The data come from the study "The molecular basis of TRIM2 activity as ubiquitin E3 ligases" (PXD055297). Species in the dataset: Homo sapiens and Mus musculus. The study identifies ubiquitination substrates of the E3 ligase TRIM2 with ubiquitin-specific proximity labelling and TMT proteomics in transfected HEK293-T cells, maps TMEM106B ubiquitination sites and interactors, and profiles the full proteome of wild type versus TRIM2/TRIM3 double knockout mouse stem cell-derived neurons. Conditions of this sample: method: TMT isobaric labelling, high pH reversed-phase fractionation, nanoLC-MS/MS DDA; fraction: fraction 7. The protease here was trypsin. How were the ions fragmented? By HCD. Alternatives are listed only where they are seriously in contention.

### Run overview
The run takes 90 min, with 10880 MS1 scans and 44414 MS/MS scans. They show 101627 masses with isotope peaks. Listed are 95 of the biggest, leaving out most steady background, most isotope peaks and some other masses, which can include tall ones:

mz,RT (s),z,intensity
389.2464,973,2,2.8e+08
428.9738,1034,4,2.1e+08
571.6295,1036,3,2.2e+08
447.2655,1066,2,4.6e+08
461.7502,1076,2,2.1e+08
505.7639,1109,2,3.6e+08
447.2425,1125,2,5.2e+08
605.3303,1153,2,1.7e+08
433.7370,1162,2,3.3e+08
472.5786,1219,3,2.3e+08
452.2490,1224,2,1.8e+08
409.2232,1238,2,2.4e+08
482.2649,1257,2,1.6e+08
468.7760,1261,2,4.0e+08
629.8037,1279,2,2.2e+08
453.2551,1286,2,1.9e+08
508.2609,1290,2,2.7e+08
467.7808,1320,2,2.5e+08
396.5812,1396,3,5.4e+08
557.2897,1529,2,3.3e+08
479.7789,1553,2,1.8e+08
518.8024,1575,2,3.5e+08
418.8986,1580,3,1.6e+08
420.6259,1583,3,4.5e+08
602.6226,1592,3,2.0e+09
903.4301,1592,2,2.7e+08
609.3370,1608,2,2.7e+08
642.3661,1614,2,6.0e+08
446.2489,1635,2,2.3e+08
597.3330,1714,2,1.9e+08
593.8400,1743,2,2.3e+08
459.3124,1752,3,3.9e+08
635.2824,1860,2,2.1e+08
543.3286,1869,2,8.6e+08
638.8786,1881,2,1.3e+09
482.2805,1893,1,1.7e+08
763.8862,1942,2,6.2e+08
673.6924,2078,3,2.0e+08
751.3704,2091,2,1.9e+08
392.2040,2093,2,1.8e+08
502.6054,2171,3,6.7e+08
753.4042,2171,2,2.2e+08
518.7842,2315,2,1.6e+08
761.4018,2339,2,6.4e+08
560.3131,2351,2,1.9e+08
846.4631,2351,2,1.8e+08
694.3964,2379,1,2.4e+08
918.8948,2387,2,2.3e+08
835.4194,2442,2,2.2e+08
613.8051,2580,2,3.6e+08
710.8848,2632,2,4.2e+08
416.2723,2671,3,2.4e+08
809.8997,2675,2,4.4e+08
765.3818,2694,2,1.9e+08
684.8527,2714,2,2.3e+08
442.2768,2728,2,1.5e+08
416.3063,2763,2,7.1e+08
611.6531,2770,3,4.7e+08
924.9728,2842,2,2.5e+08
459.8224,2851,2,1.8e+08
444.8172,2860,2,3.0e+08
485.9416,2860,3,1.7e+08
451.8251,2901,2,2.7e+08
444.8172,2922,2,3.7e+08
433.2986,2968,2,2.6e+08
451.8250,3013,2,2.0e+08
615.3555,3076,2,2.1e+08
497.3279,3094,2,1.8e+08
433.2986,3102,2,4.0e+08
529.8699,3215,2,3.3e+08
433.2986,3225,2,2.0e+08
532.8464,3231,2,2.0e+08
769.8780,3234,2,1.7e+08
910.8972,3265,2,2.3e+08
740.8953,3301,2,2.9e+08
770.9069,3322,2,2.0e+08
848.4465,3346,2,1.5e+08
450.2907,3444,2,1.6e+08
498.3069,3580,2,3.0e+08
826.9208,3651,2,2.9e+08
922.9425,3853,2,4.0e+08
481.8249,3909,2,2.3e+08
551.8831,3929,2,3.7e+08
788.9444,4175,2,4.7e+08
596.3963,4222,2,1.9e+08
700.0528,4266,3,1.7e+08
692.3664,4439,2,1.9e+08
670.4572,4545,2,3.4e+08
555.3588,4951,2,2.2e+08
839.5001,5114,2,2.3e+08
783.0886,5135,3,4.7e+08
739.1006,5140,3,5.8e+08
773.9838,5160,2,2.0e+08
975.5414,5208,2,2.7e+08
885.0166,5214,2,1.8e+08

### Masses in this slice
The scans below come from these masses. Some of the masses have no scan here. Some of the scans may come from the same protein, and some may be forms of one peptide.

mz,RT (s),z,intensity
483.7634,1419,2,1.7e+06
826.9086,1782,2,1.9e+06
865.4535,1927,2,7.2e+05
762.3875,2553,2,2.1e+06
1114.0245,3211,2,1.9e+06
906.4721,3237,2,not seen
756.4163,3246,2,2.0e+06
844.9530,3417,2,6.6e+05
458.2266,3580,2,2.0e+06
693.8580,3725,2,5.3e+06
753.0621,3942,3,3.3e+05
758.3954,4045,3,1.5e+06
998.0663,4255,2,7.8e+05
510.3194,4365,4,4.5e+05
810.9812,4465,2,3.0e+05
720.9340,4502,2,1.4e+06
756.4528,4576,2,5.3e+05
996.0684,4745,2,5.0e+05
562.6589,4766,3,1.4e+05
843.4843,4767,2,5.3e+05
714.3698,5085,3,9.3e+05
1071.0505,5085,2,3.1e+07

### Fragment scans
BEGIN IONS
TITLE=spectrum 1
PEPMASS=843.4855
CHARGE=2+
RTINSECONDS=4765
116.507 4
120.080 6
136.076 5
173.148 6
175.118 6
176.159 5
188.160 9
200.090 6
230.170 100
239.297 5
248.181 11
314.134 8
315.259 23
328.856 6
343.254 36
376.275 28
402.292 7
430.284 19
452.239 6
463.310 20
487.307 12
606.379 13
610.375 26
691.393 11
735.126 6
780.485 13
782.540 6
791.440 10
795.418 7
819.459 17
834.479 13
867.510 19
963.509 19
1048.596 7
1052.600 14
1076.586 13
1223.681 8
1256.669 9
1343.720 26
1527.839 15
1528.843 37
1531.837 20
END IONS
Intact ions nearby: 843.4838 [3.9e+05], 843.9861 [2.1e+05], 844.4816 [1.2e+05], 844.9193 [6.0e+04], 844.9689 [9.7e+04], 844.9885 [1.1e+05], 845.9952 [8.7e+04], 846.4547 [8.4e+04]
Candidates: {"[+229.1629]-LSGFGQSGIFSK[+229.1629]": "99%"}
Fragment annotation:
120.08: imm. F
230.17: tag ion
315.26: a1+
343.25: b1+
376.28: y1+
402.29: a2+
430.28: b2+
463.31: y2+
487.31: b3+
610.38: y3+
691.39: b5+
780.49: y5+
819.46: b6+
834.48: prec-H2O++
867.51: y6+
963.51: b8+
1048.60: a9+
1052.60: y8+
1076.59: b9+
1223.68: b10+
1256.67: y10+
1343.72: y11+

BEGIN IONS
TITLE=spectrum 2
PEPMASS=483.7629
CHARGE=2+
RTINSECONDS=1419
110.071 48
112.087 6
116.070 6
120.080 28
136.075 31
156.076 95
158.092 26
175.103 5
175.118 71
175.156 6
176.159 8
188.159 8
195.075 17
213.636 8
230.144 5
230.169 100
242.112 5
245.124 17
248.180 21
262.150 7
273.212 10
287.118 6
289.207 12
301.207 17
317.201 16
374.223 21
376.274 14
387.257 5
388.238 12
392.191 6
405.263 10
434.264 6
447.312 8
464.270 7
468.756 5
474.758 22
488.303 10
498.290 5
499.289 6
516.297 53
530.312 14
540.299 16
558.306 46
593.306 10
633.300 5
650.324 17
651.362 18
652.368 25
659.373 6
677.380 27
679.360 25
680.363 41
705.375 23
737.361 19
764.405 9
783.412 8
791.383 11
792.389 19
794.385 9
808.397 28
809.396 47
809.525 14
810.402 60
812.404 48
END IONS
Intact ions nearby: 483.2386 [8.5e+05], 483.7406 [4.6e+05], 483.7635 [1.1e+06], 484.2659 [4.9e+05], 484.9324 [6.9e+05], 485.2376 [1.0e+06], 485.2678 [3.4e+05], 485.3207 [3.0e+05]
Candidates: {"[+229.1629]-SGPSFSR": "95%"}
Fragment annotation:
112.09: imm. R-NH3
120.08: imm. F
158.09: y1-NH3+
175.12: y1+
230.17: tag ion
242.11: GPS internal
245.12: y2-NH3+
262.15: y2+
289.21: a1+
317.20: b1+
374.22: b2+
392.19: y3-NH3+
474.76: prec-H2O++
530.31: a4+
540.30: b4-H2O+
558.31: b4+
593.31: y5+
633.30: y6-NH3+
650.32: y6+
677.38: a5+
705.38: b5+

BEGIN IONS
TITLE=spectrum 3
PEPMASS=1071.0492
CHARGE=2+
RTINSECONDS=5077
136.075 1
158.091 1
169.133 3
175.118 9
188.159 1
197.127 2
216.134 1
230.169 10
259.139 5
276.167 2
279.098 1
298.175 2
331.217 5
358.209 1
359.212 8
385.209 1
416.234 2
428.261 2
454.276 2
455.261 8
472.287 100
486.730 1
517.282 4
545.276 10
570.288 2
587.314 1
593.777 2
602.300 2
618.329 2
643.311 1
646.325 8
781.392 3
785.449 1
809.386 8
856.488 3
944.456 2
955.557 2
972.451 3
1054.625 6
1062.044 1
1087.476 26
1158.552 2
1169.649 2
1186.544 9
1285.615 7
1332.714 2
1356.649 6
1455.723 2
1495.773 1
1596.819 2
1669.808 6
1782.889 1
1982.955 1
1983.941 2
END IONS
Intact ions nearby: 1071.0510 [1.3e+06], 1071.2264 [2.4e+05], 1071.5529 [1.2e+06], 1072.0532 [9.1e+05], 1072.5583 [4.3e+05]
Candidates: {"[+229.1629]-EGETYYDVVAVVDPVTR": "99%"}
Fragment annotation:
136.08: imm. Y
158.09: y1-NH3+
169.13: PV-CO internal
175.12: y1+
197.13: PV internal
230.17: tag ion
259.14: y2-NH3+
276.17: y2+
279.10: YD internal
298.18: PVT internal
331.22: a1+
358.21: y3-NH3+
359.21: b1+
385.21: DVVA internal
416.23: b2+
454.28: y4-H2O+
455.26: y4-NH3+
472.29: y4+
517.28: a3+
545.28: b3+
570.29: y5-NH3+
587.31: y5+
618.33: a4+
646.33: b4+
781.39: a5+
785.45: y7+
809.39: b5+
856.49: y8+
944.46: a6+
955.56: y9+
972.45: b6+
1054.63: y10+
1062.04: prec-H2O++
1087.48: b7+
1158.55: a8+
1169.65: y11+
1186.54: b8+
1285.62: b9+
1332.71: y12+
1356.65: b10+
1455.72: b11+
1495.77: y13+
1596.82: y14+
1669.81: b13+
1782.89: y16+

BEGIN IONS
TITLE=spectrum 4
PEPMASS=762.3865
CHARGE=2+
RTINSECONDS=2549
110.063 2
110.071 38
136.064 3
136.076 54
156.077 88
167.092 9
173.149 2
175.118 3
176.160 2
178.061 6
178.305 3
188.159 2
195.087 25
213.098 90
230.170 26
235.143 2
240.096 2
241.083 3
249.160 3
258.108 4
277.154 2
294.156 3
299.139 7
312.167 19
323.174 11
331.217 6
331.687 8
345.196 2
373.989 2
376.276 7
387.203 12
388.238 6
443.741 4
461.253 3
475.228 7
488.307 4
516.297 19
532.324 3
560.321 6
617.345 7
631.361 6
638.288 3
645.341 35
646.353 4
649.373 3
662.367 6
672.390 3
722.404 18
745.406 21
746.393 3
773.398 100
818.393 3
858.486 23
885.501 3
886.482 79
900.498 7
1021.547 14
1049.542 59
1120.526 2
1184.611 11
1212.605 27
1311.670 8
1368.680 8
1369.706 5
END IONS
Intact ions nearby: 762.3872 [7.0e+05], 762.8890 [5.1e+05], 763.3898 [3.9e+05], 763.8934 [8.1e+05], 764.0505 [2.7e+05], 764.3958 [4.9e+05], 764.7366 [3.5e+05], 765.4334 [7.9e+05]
Candidates: {"[+229.1629]-TGQEQIYYVGH": "99%"}
Fragment annotation:
110.07: imm. H
136.08: imm. Y
156.08: y1+
195.09: y2-H2O+
213.10: y2+
230.17: tag ion
240.10: QE-H2O internal
249.16: IY-CO internal
258.11: QE internal
277.15: IY internal
294.16: y3-H2O+
312.17: y3+
331.22: b1+
388.24: b2+
475.23: y4+
488.31: a3+
516.30: b3+
617.35: a4+
638.29: y5+
645.34: b4+
745.41: a5+
773.40: b5+
858.49: a6+
886.48: b6+
1021.55: a7+
1049.54: b7+
1184.61: a8+
1212.61: b8+
1311.67: b9+

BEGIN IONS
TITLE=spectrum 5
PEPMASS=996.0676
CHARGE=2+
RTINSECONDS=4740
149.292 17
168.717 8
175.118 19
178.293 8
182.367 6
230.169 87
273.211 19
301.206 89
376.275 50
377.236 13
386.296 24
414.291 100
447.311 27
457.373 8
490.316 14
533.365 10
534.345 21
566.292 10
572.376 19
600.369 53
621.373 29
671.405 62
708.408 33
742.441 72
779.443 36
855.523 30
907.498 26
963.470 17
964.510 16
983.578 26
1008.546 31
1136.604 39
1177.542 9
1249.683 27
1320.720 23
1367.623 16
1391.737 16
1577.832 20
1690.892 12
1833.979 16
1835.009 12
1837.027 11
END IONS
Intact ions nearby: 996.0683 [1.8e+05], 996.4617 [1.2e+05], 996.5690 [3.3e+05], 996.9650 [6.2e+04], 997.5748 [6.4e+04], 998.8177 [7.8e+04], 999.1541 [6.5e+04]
Candidates: {"[+229.1629]-AIWAALQTQASSSAK[+229.1629]": "99%"}
Fragment annotation:
230.17: tag ion
273.21: a1+
301.21: b1+
376.28: y1+
386.30: a2+
414.29: b2+
447.31: y2+
534.35: y3+
572.38: a3+
600.37: b3+
621.37: y4+
671.41: b4+
708.41: y5+
742.44: b5+
779.44: y6+
855.52: b6+
907.50: y7+
983.58: b7+
1008.55: y8+
1136.60: y9+
1249.68: y10+
1320.72: y11+
1577.83: y13+

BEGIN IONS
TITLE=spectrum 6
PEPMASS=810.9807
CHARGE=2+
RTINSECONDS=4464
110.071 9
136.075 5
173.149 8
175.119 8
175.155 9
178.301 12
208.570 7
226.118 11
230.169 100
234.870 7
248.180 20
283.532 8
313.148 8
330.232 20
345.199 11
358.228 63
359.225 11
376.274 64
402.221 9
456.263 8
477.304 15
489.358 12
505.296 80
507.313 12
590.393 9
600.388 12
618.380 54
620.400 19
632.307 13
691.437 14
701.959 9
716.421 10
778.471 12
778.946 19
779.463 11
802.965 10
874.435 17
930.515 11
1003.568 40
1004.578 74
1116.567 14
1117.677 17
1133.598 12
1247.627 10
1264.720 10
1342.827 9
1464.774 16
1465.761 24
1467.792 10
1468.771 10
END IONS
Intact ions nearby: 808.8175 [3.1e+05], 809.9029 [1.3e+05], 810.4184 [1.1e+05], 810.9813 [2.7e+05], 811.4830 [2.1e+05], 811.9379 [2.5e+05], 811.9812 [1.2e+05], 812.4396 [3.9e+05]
Candidates: {"[+229.1629]-QFLPQSAMLK[+229.1629]": "99%"}
Fragment annotation:
226.12: PQ internal
230.17: tag ion
313.15: PQS internal
330.23: a1+
358.23: b1+
376.27: y1+
477.30: a2+
489.36: y2+
505.30: b2+
618.38: b3+
620.40: y3+
691.44: y4+
778.47: y5+
930.52: b6+

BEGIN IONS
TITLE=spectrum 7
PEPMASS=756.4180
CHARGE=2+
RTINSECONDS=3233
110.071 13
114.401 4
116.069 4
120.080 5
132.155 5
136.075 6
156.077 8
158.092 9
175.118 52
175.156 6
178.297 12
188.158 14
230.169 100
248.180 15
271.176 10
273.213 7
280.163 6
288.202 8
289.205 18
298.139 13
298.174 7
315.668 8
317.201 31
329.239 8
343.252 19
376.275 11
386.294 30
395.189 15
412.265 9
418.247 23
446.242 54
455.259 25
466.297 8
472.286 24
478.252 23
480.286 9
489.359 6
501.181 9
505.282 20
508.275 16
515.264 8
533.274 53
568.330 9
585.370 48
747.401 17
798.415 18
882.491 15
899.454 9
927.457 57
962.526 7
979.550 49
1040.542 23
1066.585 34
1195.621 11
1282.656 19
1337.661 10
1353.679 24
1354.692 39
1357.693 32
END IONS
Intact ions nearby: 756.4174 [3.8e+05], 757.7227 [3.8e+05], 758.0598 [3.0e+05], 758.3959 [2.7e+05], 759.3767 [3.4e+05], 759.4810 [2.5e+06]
Candidates: {"[+229.1629]-SESPPAELPSLR": "99%"}
Fragment annotation:
158.09: y1-NH3+
175.12: y1+
230.17: tag ion
271.18: y2-NH3+
280.16: LPS-H2O internal
288.20: y2+
289.21: a1+
298.14: PAE internal
298.17: LPS internal
317.20: b1+
395.19: PPAE internal
418.25: a2+
446.24: b2+
455.26: y4-NH3+
472.29: y4+
505.28: a3+
508.28: PPAEL internal
515.26: b3-H2O+
533.27: b3+
585.37: y5+
747.40: prec-H2O++
798.42: b6+
927.46: b7+
962.53: y9-NH3+
979.55: y9+
1040.54: b8+
1066.59: y10+
1195.62: y11+

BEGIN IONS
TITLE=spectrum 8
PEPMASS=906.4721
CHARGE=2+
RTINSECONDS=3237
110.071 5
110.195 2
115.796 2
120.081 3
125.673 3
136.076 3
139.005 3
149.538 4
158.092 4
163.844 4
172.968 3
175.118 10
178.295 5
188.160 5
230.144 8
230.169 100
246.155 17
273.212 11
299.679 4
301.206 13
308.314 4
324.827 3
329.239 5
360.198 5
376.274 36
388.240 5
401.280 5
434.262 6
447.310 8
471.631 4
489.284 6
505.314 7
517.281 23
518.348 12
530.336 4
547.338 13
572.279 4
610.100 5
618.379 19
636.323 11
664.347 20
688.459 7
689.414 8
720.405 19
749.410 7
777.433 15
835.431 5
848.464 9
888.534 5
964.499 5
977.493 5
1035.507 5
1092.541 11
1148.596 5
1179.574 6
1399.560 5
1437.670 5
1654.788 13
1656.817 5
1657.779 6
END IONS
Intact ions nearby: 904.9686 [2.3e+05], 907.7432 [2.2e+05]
Candidates: {"[+229.1629]-ASEFLAEDSQEK[+229.1629]": "99%"}
Fragment annotation:
120.08: imm. F
230.17: tag ion
273.21: a1+
301.21: b1+
376.27: y1+
388.24: b2+
489.28: a3+
505.31: y2+
517.28: b3+
664.35: b4+
720.41: y4+
777.43: b5+
835.43: y5+
848.46: b6+
1035.51: y7+
1092.54: b8+
1148.60: y8+
1179.57: b9+

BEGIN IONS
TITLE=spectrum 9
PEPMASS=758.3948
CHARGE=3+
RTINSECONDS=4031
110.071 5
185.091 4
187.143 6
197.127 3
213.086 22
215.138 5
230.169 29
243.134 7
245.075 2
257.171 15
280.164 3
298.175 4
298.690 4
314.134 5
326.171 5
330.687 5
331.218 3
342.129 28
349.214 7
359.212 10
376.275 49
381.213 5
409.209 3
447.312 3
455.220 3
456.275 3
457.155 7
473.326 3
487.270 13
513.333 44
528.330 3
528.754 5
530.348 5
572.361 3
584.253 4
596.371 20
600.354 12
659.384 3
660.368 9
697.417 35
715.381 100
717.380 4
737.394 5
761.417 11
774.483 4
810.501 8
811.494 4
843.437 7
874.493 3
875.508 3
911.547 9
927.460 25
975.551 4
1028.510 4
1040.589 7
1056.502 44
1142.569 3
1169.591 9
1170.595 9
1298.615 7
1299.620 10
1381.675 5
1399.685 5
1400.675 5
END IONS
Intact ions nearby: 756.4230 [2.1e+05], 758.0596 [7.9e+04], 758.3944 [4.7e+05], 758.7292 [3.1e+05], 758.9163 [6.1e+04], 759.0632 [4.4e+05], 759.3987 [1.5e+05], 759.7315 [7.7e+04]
Candidates: {"[+229.1629]-EQLDPDELETITM[+15.9949]HK[+229.1629]": "99%"}
Fragment annotation:
110.07: imm. H
185.09: DP-CO internal
187.14: TI-CO internal
197.13: TI-H2O internal
213.09: DP internal
215.14: TI internal
230.17: tag ion
243.13: EL internal
245.08: DE internal
257.17: y2++
298.69: y3-CH4SO++
326.17: LDP internal
330.69: y3++
331.22: a1+
342.13: PDE internal
349.21: y4-CH4SO++
359.21: b1+
376.28: y1+
381.21: y4++
457.16: DPDE internal
487.27: b2+
513.33: y2+
572.36: a3+
584.25: PDELE internal
596.37: y3-CH4SO+
600.35: b3+
660.37: y3+
697.42: y4-CH4SO+
715.38: b4+
761.42: y4+
810.50: y5-CH4SO+
874.49: y5+
911.55: y6-CH4SO+
927.46: b6+
975.55: y6+
1028.51: a7+
1040.59: y7-CH4SO+
1056.50: b7+
1169.59: b8+
1170.60: b8+ iso1
1381.68: b10-H2O+
1399.69: b10+

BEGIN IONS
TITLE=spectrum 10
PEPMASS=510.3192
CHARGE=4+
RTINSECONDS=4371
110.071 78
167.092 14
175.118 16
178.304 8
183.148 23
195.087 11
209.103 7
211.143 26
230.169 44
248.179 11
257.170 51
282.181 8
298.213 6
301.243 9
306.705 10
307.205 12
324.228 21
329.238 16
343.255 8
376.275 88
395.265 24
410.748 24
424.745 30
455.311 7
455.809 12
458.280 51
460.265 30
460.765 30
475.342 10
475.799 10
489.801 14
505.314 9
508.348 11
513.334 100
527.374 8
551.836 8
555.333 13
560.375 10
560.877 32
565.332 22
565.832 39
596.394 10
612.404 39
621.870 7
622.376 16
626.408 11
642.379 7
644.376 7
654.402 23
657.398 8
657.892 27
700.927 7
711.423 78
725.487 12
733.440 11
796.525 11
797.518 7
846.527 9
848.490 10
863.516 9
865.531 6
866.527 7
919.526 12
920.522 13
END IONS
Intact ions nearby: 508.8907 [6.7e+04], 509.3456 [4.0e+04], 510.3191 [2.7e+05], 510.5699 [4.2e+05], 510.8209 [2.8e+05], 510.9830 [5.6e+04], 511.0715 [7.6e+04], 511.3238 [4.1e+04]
Candidates: {"[+229.1629]-VEPVGHAPLLALVHK[+229.1629]": "99%"}
Fragment annotation:
110.07: imm. H
167.09: GH-CO internal
183.15: PL-CO internal
195.09: GH internal
209.10: HA internal
211.14: PL internal
230.17: tag ion
257.17: y2++
282.18: APL internal
298.21: LLA internal
301.24: a1+
306.71: y3++
324.23: PLL internal
329.24: b1+
376.28: y1+
395.27: APLL internal
424.75: b6++
455.31: y6++
458.28: b2+
460.27: b7++
460.77: b7++ iso1
508.35: PLLAL internal
513.33: y2+
555.33: b3+
560.38: y8++
565.33: b9++
612.40: y3+
621.87: b10++
626.41: a4+
654.40: b4+
657.40: b11++
711.42: b5+
725.49: y4+
796.53: y5+
848.49: b6+
919.53: b7+
920.52: b7+ iso1

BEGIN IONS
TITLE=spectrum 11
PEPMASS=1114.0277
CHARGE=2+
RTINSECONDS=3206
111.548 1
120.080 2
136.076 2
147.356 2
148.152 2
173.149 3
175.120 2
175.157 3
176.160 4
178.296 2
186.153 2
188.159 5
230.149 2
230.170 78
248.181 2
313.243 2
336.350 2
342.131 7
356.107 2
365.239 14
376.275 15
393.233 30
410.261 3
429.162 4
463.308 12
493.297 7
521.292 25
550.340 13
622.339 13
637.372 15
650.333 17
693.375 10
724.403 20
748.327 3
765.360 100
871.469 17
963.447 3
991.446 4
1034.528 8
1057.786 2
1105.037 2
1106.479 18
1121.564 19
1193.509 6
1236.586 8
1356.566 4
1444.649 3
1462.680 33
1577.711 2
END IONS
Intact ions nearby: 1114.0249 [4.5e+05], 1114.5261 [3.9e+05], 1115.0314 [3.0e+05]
Candidates: {"[+229.1629]-YQEDPEDSYFSSSSK[+229.1629]": "99%"}
Fragment annotation:
120.08: imm. F
136.08: imm. Y
230.17: tag ion
342.13: EDP internal
365.24: a1+
376.28: y1+
393.23: b1+
429.16: PEDS internal
463.31: y2+
493.30: a2+
521.29: b2+
550.34: y3+
622.34: a3+
637.37: y4+
650.33: b3+
724.40: y5+
748.33: b4-NH3+
765.36: b4+
871.47: y6+
991.45: b6+
1034.53: y7+
1106.48: b7+
1121.56: y8+
1193.51: b8+
1236.59: y9+
1356.57: b9+
1462.68: y11+
1577.71: y12+

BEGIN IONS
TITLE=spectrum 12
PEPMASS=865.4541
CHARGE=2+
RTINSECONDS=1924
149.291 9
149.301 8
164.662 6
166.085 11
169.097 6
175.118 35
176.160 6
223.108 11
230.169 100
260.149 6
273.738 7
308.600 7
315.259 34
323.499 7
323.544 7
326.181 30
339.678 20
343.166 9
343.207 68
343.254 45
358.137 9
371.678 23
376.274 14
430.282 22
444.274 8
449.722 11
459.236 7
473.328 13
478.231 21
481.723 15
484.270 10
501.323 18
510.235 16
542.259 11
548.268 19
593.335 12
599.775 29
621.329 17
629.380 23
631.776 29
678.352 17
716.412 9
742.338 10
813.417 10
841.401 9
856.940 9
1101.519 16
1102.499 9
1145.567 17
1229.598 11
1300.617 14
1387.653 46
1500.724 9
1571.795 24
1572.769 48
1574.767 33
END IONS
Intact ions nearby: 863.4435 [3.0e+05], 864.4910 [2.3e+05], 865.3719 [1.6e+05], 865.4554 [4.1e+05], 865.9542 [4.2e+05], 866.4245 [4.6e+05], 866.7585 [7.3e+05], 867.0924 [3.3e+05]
Candidates: {"[+229.1629]-LSAQSNSNNIEPAR": "99%"}
Fragment annotation:
169.10: PA internal
175.12: y1+
230.17: tag ion
315.26: a1+
326.18: y3-NH3+
343.21: y3+
343.25: b1+
430.28: b2+
473.33: a3+
501.32: b3+
542.26: y10-H2O++
629.38: b4+
716.41: b5+
813.42: y7+
856.94: prec-NH3++
1101.52: y10+
1145.57: b9+
1229.60: y11+
1300.62: y12+
1387.65: y13+

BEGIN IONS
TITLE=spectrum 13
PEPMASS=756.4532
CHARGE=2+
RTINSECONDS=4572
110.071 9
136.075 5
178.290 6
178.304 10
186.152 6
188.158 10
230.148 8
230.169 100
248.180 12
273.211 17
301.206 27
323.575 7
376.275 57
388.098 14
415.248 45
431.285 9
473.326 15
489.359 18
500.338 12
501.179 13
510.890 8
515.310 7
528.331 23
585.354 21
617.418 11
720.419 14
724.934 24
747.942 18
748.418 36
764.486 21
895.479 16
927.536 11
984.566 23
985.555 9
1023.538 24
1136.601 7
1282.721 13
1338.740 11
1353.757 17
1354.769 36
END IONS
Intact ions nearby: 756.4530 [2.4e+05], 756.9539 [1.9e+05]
Candidates: {"[+229.1629]-ANLGYFQLK[+229.1629]": "99%"}
Fragment annotation:
136.08: imm. Y
230.17: tag ion
273.21: a1+
301.21: b1+
376.28: y1+
415.25: b2+
489.36: y2+
500.34: a3+
528.33: b3+
585.35: b4+
617.42: y3+
720.42: a5+
747.94: prec-NH3++
748.42: b5+
764.49: y4+
895.48: b6+
927.54: y5+
984.57: y6+
1023.54: b7+

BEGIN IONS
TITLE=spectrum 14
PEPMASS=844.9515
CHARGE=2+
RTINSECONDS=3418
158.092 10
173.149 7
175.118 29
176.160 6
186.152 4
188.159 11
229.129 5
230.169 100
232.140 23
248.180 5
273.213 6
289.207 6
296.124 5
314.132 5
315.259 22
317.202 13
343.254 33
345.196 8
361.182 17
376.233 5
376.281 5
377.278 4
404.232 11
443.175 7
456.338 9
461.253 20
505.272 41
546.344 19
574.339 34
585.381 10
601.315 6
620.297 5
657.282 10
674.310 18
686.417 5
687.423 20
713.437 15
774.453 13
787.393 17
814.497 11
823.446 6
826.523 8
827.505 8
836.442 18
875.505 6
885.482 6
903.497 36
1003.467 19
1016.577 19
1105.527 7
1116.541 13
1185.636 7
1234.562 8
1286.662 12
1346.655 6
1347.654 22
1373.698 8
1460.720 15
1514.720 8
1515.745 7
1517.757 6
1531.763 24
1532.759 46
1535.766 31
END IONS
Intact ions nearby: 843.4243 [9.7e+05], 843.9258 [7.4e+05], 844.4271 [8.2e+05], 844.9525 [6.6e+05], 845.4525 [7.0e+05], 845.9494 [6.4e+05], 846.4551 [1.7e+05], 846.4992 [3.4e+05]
Candidates: {"[+229.1629]-IIEQINEDTGTAR": "99%"}
Fragment annotation:
158.09: y1-NH3+
175.12: y1+
229.13: y2-NH3+
230.17: tag ion
315.26: a1+
343.25: b1+
456.34: b2+
505.27: y5+
585.38: b3+
620.30: y6+
713.44: b4+
826.52: b5+
836.44: prec-NH3++
1346.66: y12+

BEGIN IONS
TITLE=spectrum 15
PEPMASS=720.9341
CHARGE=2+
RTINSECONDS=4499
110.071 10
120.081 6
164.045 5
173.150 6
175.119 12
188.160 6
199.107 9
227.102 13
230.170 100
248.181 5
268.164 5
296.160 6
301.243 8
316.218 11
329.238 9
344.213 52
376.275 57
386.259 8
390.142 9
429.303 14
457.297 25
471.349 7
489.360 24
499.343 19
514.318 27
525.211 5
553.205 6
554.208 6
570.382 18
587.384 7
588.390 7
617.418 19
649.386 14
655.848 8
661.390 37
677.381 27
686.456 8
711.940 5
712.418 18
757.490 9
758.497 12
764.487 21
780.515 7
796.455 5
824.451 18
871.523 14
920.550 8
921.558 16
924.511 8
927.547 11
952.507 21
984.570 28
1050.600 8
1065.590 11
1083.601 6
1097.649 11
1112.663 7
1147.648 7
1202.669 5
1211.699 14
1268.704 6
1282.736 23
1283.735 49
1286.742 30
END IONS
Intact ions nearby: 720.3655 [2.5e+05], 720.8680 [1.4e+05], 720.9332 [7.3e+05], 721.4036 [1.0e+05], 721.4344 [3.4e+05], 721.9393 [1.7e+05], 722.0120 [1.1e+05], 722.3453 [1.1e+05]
Relative to scan 13, this peptide measures about 71.04 Da lighter. The peaks in common include that scan's y1+, y2+, y3+, y4+, y5+ and y6+. Moved by the same mass: that scan's b2+ to 344.21 (b1+ here), b3+ to 457.30 (b2+ here), b4+ to 514.32 (b3+ here), b5+ to 677.38 (b4+ here), b6+ to 824.45 (b5+ here).
Candidates: {"[+229.1629]-NLGYFQLK[+229.1629]": "99%"}
Fragment annotation:
120.08: imm. F
230.17: tag ion
316.22: a1+
344.21: b1+
376.28: y1+
429.30: a2+
457.30: b2+
471.35: y2-H2O+
489.36: y2+
514.32: b3+
617.42: y3+
649.39: a4+
677.38: b4+
712.42: prec-NH3++
764.49: y4+
796.46: a5+
824.45: b5+
924.51: a6+
927.55: y5+
952.51: b6+
984.57: y6+
1065.59: b7+
1097.65: y7+

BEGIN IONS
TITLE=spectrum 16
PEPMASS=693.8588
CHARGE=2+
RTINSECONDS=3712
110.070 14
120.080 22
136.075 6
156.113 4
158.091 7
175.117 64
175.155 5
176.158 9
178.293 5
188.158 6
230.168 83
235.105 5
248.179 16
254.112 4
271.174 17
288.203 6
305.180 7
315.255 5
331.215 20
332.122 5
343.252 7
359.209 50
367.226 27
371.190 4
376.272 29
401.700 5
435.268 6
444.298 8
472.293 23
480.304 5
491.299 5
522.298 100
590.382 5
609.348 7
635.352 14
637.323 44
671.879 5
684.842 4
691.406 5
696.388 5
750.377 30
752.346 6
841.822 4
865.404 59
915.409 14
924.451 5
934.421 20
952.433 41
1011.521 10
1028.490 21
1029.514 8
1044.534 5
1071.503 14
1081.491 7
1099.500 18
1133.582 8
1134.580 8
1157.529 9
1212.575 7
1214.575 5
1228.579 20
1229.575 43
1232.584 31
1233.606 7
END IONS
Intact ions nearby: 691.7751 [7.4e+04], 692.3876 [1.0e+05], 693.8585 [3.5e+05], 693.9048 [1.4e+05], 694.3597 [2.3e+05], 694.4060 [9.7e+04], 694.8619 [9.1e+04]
Candidates: {"[+229.1629]-EIYDDSFIR": "99%"}
Fragment annotation:
120.08: imm. F
136.08: imm. Y
158.09: y1-NH3+
175.12: y1+
230.17: tag ion
235.11: SF internal
271.17: y2-NH3+
288.20: y2+
331.22: a1+
359.21: b1+
435.27: y3+
444.30: a2+
472.29: b2+
522.30: y4+
635.35: b3+
637.32: y5+
684.84: prec-H2O++
750.38: b4+
752.35: y6+
865.40: b5+
915.41: y7+
934.42: b6-H2O+
952.43: b6+
1028.49: y8+
1071.50: a7+
1081.49: b7-H2O+
1099.50: b7+
1212.58: b8+

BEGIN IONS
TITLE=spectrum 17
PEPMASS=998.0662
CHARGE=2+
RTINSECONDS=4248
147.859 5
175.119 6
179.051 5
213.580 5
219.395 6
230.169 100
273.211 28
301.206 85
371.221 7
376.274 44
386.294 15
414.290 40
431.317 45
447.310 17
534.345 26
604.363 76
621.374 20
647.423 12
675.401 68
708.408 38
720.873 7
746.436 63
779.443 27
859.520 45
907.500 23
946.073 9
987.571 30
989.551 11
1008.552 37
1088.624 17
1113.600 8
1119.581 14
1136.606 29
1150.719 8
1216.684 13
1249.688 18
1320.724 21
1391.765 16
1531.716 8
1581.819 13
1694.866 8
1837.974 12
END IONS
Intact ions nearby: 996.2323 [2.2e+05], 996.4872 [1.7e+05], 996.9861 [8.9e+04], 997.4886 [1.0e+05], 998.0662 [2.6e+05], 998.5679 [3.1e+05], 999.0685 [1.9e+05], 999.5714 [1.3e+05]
Compared with scan 5, the neutral mass is about 4.00 Da heavier. Shared peaks include scan 5's y4+, y5+, y6+, y7+, y8+, y9+, y10+ and y11+. Shifted by that mass: scan 5's b3+ to 604.36, b4+ to 675.40, b5+ to 746.44, b6+ to 859.52, b7+ to 987.57.
Candidates: {"[+229.1629]-AIW[+3.9949]AALQTQASSSAK[+229.1629]": "90%"}
Fragment annotation:
230.17: tag ion
273.21: a1+
301.21: b1+
376.27: y1+
386.29: a2+
414.29: b2+
447.31: y2+
534.35: y3+
604.36: b3+
621.37: y4+
675.40: b4+
708.41: y5+
746.44: b5+
779.44: y6+
859.52: b6+
907.50: y7+
987.57: b7+
989.55: prec-NH3++
1008.55: y8+
1088.62: b8+
1119.58: y9-NH3+
1136.61: y9+
1216.68: b9+
1249.69: y10+
1320.72: y11+
1391.77: y12+

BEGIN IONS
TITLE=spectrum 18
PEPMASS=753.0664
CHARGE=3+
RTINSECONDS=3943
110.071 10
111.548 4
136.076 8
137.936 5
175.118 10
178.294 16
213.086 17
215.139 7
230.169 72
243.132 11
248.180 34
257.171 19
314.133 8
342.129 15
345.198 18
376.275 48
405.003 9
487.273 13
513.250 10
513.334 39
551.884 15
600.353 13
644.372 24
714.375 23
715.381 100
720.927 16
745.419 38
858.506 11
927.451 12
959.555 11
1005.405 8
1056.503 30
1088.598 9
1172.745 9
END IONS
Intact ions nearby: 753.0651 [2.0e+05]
Against scan 9, the neutral mass is about 15.99 Da lighter. Recurring here: that scan's b2+, b3+, b4+, b6+, b7+, y1+, y2+ and y2++. Moved by the same mass: that scan's y3+ to 644.37, y4+ to 745.42, y5+ to 858.51, y6+ to 959.56.
Candidates: {"[+229.1629]-EQLDPDELETITMHK[+229.1629]": "99%"}
Fragment annotation:
110.07: imm. H
213.09: DP internal
215.14: TI internal
230.17: tag ion
243.13: EL internal
257.17: y2++
342.13: PDE internal
376.28: y1+
487.27: b2+
513.33: y2+
600.35: b3+
644.37: y3+
714.38: y10-H2O++
715.38: b4+
745.42: y4+
858.51: y5+
927.45: b6+
959.56: y6+
1056.50: b7+
1088.60: y7+

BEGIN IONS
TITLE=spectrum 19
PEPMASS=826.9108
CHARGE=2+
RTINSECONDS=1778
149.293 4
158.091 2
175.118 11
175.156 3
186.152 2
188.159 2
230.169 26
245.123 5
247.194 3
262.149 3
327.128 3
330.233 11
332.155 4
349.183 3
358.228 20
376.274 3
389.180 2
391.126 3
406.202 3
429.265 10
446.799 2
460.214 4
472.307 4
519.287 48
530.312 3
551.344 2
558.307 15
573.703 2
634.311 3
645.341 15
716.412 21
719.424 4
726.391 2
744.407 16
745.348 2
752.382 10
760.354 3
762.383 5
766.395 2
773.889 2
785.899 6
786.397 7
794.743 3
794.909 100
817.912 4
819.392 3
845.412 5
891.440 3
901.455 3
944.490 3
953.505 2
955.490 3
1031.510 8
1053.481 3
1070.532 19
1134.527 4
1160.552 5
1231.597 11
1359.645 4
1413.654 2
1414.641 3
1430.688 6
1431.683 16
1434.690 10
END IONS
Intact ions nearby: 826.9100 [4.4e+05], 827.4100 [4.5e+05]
Candidates: {"[+229.1629]-QAESVM[+15.9949]QDLGSSR": "99%"}
Fragment annotation:
158.09: y1-NH3+
175.12: y1+
230.17: tag ion
245.12: y2-NH3+
262.15: y2+
330.23: a1+
332.16: y3-NH3+
349.18: y3+
358.23: b1+
389.18: y4-NH3+
391.13: M[+15.9949]QD internal
406.20: y4+
429.27: b2+
519.29: y5+
530.31: a3+
558.31: b3+
634.31: y6+
645.34: b4+
716.41: a5+
726.39: b5-H2O+
744.41: b5+
745.35: y7-NH3+
794.91: prec-CH4SO++
817.91: prec-H2O++
845.41: y8-CH4SO+
891.44: b6+
1031.51: y10-CH4SO+
1070.53: b8-CH4SO+
1134.53: b8+
1160.55: y11-CH4SO+

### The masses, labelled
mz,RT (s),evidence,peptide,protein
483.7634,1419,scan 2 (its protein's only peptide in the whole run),[+229.1629]-SGPSFSR,Pip5k1a (rests on one peptide)
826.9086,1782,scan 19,[+229.1629]-QAESVM[+15.9949]QDLGSSR,Trip12
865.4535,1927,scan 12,[+229.1629]-LSAQSNSNNIEPAR,Trip12
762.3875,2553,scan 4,[+229.1629]-TGQEQIYYVGH,Lipa
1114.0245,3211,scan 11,[+229.1629]-YQEDPEDSYFSSSSK[+229.1629],Arfgap3
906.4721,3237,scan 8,[+229.1629]-ASEFLAEDSQEK[+229.1629],Uggt1
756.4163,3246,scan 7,[+229.1629]-SESPPAELPSLR,Trip12
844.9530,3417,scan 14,[+229.1629]-IIEQINEDTGTAR,a variant or close relative of Trip12
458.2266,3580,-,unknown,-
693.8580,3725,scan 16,[+229.1629]-EIYDDSFIR,Uggt1
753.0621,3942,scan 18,[+229.1629]-EQLDPDELETITMHK[+229.1629],Uggt1
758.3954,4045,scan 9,[+229.1629]-EQLDPDELETITM[+15.9949]HK[+229.1629],Uggt1
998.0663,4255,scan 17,[+229.1629]-AIW[+3.9949]AALQTQASSSAK[+229.1629],Uggt1
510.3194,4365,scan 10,[+229.1629]-VEPVGHAPLLALVHK[+229.1629],Trip12
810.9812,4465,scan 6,[+229.1629]-QFLPQSAMLK[+229.1629],Lipa
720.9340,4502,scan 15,[+229.1629]-NLGYFQLK[+229.1629],Uggt1
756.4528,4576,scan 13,[+229.1629]-ANLGYFQLK[+229.1629],Uggt1
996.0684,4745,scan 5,[+229.1629]-AIWAALQTQASSSAK[+229.1629],Uggt1
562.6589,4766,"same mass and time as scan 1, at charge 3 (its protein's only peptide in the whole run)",[+229.1629]-LSGFGQSGIFSK[+229.1629],Amacr (rests on one peptide)
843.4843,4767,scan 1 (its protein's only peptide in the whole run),[+229.1629]-LSGFGQSGIFSK[+229.1629],Amacr (rests on one peptide)
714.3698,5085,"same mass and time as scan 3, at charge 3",[+229.1629]-EGETYYDVVAVVDPVTR,Uggt1
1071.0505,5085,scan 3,[+229.1629]-EGETYYDVVAVVDPVTR,Uggt1

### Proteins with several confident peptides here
- Scans 3, 5, 8, 9, 13, 15, 16, 17 and 18: 7 peptides of UDP-glucose:glycoprotein glucosyltransferase 1 (Uggt1, Q6P5E4). These scans cover residues 64-75, 644-658, 751-759, 813-827, 982-998 and 1149-1157 of its 1551 residues.
- Scans 4 and 6: 2 peptides of Lysosomal acid lipase/cholesteryl ester hydrolase (Lipa, Q9Z0M5). These scans cover residues 161-171 and 230-239 of its 397 residues.
- Scans 7, 10, 12, 14 and 19: 5 peptides of E3 ubiquitin-protein ligase TRIP12 (Trip12, G5E870) or of its close relatives.